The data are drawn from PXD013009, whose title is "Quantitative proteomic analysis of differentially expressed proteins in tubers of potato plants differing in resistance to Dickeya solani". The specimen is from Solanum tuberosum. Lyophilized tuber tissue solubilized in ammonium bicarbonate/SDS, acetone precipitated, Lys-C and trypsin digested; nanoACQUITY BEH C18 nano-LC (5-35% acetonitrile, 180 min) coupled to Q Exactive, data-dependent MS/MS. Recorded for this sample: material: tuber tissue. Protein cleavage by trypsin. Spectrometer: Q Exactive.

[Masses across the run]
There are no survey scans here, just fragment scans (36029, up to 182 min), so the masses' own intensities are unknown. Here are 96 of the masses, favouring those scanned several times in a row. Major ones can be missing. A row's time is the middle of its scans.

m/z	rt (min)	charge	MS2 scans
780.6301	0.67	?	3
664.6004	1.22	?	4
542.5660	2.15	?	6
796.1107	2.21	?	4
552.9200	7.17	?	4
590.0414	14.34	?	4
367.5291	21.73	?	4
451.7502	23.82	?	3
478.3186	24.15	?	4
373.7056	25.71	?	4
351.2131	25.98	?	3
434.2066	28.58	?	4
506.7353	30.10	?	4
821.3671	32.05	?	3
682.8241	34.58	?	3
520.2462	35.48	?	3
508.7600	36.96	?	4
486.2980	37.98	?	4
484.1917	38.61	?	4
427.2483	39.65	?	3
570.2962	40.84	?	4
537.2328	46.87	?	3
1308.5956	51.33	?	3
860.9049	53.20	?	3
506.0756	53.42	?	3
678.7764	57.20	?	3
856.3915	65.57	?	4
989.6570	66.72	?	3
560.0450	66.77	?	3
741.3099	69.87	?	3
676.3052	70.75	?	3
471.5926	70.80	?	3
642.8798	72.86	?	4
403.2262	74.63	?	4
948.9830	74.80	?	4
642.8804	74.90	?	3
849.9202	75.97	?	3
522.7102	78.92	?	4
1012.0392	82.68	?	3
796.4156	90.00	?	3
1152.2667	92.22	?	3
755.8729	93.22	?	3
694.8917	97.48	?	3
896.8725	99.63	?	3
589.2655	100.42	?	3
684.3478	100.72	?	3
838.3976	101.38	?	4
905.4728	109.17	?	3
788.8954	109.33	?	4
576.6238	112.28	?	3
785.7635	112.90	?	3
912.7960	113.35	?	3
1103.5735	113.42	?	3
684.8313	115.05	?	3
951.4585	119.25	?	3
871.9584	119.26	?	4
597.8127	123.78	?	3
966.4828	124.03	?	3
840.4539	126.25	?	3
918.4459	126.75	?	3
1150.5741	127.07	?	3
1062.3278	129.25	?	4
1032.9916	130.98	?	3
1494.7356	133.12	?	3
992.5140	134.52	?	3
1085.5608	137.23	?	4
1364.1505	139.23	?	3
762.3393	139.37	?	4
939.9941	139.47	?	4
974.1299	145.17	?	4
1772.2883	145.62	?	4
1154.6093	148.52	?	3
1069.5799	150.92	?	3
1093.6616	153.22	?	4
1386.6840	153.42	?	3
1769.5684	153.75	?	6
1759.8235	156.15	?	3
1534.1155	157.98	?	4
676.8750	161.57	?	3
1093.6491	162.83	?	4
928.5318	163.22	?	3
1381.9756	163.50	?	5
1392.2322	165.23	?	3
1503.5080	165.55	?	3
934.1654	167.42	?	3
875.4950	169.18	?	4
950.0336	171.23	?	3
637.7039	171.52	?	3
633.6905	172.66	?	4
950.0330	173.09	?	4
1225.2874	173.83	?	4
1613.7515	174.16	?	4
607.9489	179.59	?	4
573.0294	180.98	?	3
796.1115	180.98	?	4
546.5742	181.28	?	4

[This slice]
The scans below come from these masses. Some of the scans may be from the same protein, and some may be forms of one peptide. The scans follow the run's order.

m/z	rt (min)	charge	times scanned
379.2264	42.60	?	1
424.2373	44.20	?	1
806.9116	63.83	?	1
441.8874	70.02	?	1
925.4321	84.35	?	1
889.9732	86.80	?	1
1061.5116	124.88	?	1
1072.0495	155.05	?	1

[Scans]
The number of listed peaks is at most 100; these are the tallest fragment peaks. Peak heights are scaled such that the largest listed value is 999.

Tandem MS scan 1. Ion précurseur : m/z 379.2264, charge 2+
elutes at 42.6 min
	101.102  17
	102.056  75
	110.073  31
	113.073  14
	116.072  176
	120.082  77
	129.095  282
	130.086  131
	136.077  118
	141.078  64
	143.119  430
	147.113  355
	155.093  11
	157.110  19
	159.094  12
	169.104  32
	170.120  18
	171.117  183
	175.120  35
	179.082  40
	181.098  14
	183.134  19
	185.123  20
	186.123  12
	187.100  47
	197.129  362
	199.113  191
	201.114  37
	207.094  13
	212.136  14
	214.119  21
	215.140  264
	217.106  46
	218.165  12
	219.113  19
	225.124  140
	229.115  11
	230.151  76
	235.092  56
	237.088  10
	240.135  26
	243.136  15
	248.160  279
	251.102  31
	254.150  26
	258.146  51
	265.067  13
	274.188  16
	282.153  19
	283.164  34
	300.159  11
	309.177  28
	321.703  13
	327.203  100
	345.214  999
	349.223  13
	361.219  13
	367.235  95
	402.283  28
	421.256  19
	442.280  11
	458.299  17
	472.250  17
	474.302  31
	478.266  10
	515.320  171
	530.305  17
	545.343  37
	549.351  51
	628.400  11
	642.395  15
Best match: ELGIPTK [99%]
Peaks accounted for: 345.214 [y3]; 147.113 [y1]; 248.160 [y2]; 215.140 [a2]; 515.320 [y5]; 225.124 [b2-18]; 130.086 [y1-17]; 327.203 [y3-18]; 230.151 [y2-18]; 102.056 [a1]; 458.299 [y4]; 243.136 [b2]; 300.159 [b3]; 628.400 [y6]

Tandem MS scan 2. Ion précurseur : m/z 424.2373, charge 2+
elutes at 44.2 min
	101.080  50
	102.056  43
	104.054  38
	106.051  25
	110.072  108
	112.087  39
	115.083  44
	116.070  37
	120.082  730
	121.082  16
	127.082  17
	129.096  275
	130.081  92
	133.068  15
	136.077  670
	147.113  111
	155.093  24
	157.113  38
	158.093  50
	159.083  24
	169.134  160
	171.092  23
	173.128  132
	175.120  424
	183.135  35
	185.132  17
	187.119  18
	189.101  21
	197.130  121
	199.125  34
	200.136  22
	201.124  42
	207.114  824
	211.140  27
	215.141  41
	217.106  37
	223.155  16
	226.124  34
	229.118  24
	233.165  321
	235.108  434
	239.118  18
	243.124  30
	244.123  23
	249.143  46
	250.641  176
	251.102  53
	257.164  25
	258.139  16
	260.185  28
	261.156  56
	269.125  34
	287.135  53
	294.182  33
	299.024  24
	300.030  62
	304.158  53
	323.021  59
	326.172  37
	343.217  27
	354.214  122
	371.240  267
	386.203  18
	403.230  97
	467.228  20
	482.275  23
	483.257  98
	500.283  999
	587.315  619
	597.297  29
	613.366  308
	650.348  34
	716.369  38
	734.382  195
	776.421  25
Best match: AYLPVER [99%]
Peaks accounted for: 500.283 [y4]; 207.114 [a2]; 136.077 [Y immonium]; 235.108 [b2]; 175.120 [y1]; 613.366 [y5]; 250.641 [y4^2]; 169.134 [internal-PV-28]; 197.130 [internal-PV]; 483.257 [y4-17]; 403.230 [y3]; 304.158 [y2]; 287.135 [y2-17]; 158.093 [y1-17]; 102.056 [E immonium]; 201.124 [internal-VE-28]; 112.087 [R-17 immonium]; 326.172 [internal-PVE]; 776.421 [y6]; 229.118 [internal-VE]; 482.275 [y4-18]; 386.203 [y3-17]

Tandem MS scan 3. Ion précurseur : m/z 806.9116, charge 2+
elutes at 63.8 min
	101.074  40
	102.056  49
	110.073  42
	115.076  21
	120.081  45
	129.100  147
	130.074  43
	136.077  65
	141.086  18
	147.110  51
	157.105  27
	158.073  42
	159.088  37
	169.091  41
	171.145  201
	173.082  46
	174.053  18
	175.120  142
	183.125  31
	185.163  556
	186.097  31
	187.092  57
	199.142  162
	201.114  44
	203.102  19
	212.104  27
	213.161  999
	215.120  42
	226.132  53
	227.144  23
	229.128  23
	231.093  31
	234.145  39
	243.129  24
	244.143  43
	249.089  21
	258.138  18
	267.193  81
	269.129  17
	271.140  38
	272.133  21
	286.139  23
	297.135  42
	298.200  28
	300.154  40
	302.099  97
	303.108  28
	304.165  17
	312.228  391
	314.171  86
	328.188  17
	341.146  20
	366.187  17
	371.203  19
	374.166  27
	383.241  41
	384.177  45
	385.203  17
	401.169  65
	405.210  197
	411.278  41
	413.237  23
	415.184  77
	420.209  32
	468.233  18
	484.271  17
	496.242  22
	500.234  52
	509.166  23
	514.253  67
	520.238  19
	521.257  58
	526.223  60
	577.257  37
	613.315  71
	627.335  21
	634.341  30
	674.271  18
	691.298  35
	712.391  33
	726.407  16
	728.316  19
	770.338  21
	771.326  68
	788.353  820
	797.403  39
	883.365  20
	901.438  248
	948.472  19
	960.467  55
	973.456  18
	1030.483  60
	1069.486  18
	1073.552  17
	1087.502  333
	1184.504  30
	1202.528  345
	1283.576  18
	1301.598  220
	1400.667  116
Best match: IVVVDGELPNGDTER [99%]
Peaks accounted for: 213.161 [b2]; 788.353 [y7]; 185.163 [a2]; 312.228 [b3]; 1202.528 [y11]; 1087.502 [y10]; 901.438 [y8]; 1301.598 [y12]; 405.210 [y3]; 175.120 [y1]; 1400.667 [y13]; 302.099 [internal-DGE]; 314.171 [internal-VVD]; 415.184 [internal-DGEL]; 771.326 [y7-17]; 401.169 [internal-VDGE]; 1030.483 [y9]; 102.056 [E immonium]; 300.154 [internal-GEL]; 577.257 [y5]; 691.298 [y6]; 712.391 [b7]; 212.104 [internal-PN]; 413.237 [internal-VVVD]; 770.338 [y7-18]; 520.238 [y4]; 1069.486 [y10-18]; 674.271 [y6-17]; 1283.576 [y12-18]; 304.165 [y2]

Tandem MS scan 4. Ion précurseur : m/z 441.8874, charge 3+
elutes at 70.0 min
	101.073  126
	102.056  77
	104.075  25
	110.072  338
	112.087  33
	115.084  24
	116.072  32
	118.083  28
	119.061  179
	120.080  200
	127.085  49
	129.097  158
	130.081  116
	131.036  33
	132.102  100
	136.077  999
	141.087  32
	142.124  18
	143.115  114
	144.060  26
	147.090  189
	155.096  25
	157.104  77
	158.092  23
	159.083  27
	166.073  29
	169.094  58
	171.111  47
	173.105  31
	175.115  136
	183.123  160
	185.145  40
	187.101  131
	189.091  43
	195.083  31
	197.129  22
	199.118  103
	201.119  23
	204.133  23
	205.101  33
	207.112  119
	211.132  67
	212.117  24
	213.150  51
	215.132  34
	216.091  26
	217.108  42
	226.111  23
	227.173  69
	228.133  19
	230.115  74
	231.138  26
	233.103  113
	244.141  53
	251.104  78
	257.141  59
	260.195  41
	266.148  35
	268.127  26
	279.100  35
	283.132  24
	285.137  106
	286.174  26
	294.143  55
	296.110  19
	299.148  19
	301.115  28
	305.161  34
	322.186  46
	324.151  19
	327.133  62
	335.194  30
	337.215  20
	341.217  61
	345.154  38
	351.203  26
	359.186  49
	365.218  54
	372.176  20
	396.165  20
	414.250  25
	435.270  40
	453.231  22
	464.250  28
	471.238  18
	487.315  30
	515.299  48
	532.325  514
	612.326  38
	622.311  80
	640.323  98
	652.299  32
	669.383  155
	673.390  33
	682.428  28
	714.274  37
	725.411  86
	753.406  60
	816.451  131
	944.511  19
Best match: YDTQFHPLFR [99%]
Peaks accounted for: 136.077 [Y immonium]; 532.325 [y4]; 110.072 [H immonium]; 120.080 [F immonium]; 669.383 [y5]; 816.451 [y6]; 251.104 [a2]; 515.299 [y4-17]; 322.186 [y2]; 435.270 [y3]; 279.100 [b2]; 305.161 [y2-17]; 112.087 [R-17 immonium]; 335.194 [y5^2]; 464.250 [y7-17^2]; 158.092 [y1-17]; 944.511 [y7]

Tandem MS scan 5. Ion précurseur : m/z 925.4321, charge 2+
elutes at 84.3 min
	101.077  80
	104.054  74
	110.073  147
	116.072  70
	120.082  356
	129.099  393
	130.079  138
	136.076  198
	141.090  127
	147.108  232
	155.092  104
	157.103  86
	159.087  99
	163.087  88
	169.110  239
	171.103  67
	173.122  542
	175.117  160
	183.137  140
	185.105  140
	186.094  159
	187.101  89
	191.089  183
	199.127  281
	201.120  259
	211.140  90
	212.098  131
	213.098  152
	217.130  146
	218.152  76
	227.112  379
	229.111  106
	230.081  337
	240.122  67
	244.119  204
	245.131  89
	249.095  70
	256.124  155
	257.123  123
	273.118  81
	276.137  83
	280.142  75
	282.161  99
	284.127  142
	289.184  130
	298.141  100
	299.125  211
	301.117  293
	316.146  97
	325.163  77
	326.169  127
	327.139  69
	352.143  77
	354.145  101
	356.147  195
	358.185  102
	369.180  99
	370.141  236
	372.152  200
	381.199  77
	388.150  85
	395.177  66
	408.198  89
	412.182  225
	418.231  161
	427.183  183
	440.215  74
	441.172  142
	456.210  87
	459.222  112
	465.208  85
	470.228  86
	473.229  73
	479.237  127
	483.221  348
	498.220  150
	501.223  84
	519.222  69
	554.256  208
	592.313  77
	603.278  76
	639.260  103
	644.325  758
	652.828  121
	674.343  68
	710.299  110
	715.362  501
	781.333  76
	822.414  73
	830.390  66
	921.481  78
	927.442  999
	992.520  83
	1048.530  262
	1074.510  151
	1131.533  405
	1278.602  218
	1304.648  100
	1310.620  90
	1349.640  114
Best match: SIDGGAAFGFPDAPEEAAK [99%]
Peaks accounted for: 927.442 [y9]; 644.325 [y6]; 715.362 [y7]; 1131.533 [y11]; 120.082 [F immonium]; 483.221 [b6-18]; 301.117 [internal-DGGA]; 201.120 [b2]; 412.182 [b5-18]; 1278.602 [y12]; 554.256 [b7-18]; 356.147 [internal-PEE]; 427.183 [internal-APEE]; 418.231 [y4]; 1074.510 [y10]; 498.220 [internal-PEEAA]; 289.184 [y3]; 257.123 [internal-GGAA]; 1349.640 [y13]; 639.260 [internal-PDAPEE]; 298.141 [b3-18]; 316.146 [b3]; 501.223 [b6]; 218.152 [y2]; 830.390 [y8]

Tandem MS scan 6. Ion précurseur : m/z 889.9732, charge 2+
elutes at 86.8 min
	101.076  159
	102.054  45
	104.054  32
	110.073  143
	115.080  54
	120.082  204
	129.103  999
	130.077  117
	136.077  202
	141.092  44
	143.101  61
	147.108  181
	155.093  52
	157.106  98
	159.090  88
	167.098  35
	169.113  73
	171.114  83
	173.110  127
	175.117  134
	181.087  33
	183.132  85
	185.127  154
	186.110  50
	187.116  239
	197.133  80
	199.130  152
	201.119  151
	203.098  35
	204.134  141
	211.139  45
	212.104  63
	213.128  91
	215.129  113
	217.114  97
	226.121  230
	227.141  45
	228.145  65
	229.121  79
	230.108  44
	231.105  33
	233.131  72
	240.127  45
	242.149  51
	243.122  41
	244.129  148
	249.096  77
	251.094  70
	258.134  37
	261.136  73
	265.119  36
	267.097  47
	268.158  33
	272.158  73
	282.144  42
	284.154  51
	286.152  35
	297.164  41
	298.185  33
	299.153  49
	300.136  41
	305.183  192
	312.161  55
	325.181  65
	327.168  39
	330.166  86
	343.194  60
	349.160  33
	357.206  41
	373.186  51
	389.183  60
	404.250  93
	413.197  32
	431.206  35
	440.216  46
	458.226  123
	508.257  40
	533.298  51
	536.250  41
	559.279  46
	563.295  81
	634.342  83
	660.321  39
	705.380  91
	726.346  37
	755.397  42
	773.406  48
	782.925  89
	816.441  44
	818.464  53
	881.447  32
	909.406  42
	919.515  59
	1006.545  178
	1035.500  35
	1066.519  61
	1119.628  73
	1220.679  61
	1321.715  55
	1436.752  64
Best match: DVKDTTISTLATEVTGK [99%]
Peaks accounted for: 129.103 [y1-18]; 305.183 [y3]; 1006.545 [y10]; 204.134 [y2]; 458.226 [b4]; 404.250 [y4]; 705.380 [y7]; 782.925 [y15^2]; 330.166 [internal-TEV]; 634.342 [y6]; 1119.628 [y11]; 1436.752 [y14]; 1220.679 [y12]; 919.515 [y9]; 1321.715 [y13]; 818.464 [y8]; 533.298 [y5]; 773.406 [b7]; 440.216 [b4-18]; 559.279 [b5]; 102.054 [E immonium]; 755.397 [b7-18]; 660.321 [b6]

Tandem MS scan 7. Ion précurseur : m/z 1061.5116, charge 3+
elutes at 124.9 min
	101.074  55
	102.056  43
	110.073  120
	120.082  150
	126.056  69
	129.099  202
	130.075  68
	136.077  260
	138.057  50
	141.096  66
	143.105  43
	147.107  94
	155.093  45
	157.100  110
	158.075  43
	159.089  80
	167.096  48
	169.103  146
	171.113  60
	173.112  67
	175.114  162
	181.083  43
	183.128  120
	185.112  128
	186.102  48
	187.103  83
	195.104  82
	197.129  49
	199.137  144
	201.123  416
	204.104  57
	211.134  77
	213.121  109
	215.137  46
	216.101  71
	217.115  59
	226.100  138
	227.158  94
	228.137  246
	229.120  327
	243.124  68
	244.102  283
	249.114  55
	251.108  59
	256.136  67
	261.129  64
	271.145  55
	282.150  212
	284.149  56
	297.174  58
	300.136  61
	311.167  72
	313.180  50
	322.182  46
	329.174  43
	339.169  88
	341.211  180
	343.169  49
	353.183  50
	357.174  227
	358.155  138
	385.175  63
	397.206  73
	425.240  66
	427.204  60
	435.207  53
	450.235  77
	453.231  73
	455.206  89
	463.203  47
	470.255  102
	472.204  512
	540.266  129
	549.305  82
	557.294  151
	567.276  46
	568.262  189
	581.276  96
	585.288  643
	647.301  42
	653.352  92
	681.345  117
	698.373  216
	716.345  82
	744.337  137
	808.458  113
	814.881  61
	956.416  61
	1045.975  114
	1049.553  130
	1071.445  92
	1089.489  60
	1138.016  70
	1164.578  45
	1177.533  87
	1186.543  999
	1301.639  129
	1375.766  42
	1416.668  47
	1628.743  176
Best match: DIENIIIPPSPAMYPDDHDTWNVQVFR [99%]
Peaks accounted for: 1186.543 [y20^2]; 585.288 [b5]; 472.204 [b4]; 201.123 [a2]; 229.120 [b2]; 136.077 [Y immonium]; 228.137 [internal-NI]; 698.373 [b6]; 568.262 [b5-17]; 1628.743 [y13]; 557.294 [a5]; 120.082 [F immonium]; 1049.553 [y8]; 1301.639 [y10]; 110.073 [H immonium]; 681.345 [b6-17]; 1045.975 [y17^2]; 581.276 [internal-PPSPAM]; 1177.533 [y20-18^2]; 159.089 [W immonium]; 450.235 [internal-PPSPA]; 211.134 [y3^2]; 1138.016 [y19^2]; 814.881 [y13^2]; 300.136 [internal-PAM]; 1089.489 [y18^2]; 353.183 [internal-PSPA]; 463.203 [internal-PAMY]; 1416.668 [y11]; 567.276 [b5-18]; 1164.578 [y9]; 102.056 [E immonium]

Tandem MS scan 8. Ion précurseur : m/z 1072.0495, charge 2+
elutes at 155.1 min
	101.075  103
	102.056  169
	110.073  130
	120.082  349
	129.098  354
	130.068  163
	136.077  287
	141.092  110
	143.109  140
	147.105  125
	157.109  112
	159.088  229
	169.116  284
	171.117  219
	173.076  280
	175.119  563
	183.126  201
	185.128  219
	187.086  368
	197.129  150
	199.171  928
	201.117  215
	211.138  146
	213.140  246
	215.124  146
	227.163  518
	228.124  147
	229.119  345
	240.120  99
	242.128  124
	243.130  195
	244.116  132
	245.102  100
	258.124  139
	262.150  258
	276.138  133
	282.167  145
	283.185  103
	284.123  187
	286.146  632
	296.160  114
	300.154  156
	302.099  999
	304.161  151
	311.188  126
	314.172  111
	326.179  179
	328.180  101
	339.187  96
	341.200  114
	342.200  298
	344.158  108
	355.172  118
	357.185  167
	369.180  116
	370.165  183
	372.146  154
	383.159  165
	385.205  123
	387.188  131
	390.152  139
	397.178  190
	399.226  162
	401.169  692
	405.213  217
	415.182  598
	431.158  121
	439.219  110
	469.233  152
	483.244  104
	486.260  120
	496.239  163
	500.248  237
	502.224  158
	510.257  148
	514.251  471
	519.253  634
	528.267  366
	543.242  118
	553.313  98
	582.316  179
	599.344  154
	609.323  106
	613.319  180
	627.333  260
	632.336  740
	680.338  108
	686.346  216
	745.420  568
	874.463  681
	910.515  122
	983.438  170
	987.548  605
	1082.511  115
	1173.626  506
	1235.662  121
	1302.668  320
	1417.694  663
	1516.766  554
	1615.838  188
Best match: LIDGEVVDEWLEILNTER [99%]
Peaks accounted for: 302.099 [internal-DGE]; 632.336 [y5]; 401.169 [internal-DGEV]; 874.463 [y7]; 1417.694 [y11]; 519.253 [y4]; 987.548 [y8]; 415.182 [internal-IDGE]; 745.420 [y6]; 175.119 [y1]; 1516.766 [y12]; 1173.626 [y9]; 528.267 [b5]; 1302.668 [y10]; 342.200 [b3]; 627.333 [b6]; 405.213 [y3]; 1615.838 [y13]; 102.056 [E immonium]; 399.226 [b4]; 502.224 [y4-17]; 599.344 [a6]; 304.161 [y2]; 510.257 [b5-18]; 385.205 [internal-GEVV]; 431.158 [internal-DEW]; 157.109 [y1-18]; 314.172 [internal-VVD]; 609.323 [b6-18]

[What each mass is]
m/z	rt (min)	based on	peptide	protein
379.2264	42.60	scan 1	ELGIPTK	MPN domain-containing protein (A0ABQ7WVS1)
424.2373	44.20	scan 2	AYLPVER	Phospholipase D (A0ABQ7U7G8)
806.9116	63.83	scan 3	IVVVDGELPNGDTER	Phospholipase D (A0ABQ7U7G8)
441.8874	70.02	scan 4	YDTQFHPLFR	Phospholipase D (A0ABQ7U7G8)
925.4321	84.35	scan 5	SIDGGAAFGFPDAPEEAAK	Phospholipase D (A0ABQ7U7G8)
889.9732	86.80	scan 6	DVKDTTISTLATEVTGK	MPN domain-containing protein (A0ABQ7WVS1)
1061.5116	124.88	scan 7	DIENIIIPPSPAMYPDDHDTWNVQVFR	Phospholipase D (A0ABQ7U7G8)
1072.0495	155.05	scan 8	LIDGEVVDEWLEILNTER	Phospholipase D (A0ABQ7U7G8)

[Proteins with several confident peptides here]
- Scans 1 and 6: 2 peptides of MPN domain-containing protein (KY290_004437, A0ABQ7WVS1). These scans cover residues 137-143 and 186-202 of its 310 residues.
- Scans 2, 3, 4, 5, 7 and 8: 6 peptides of Phospholipase D (KY290_035291, A0ABQ7U7G8). These scans cover residues 107-131, 333-347, 364-373 and 439-484 of its 807 residues.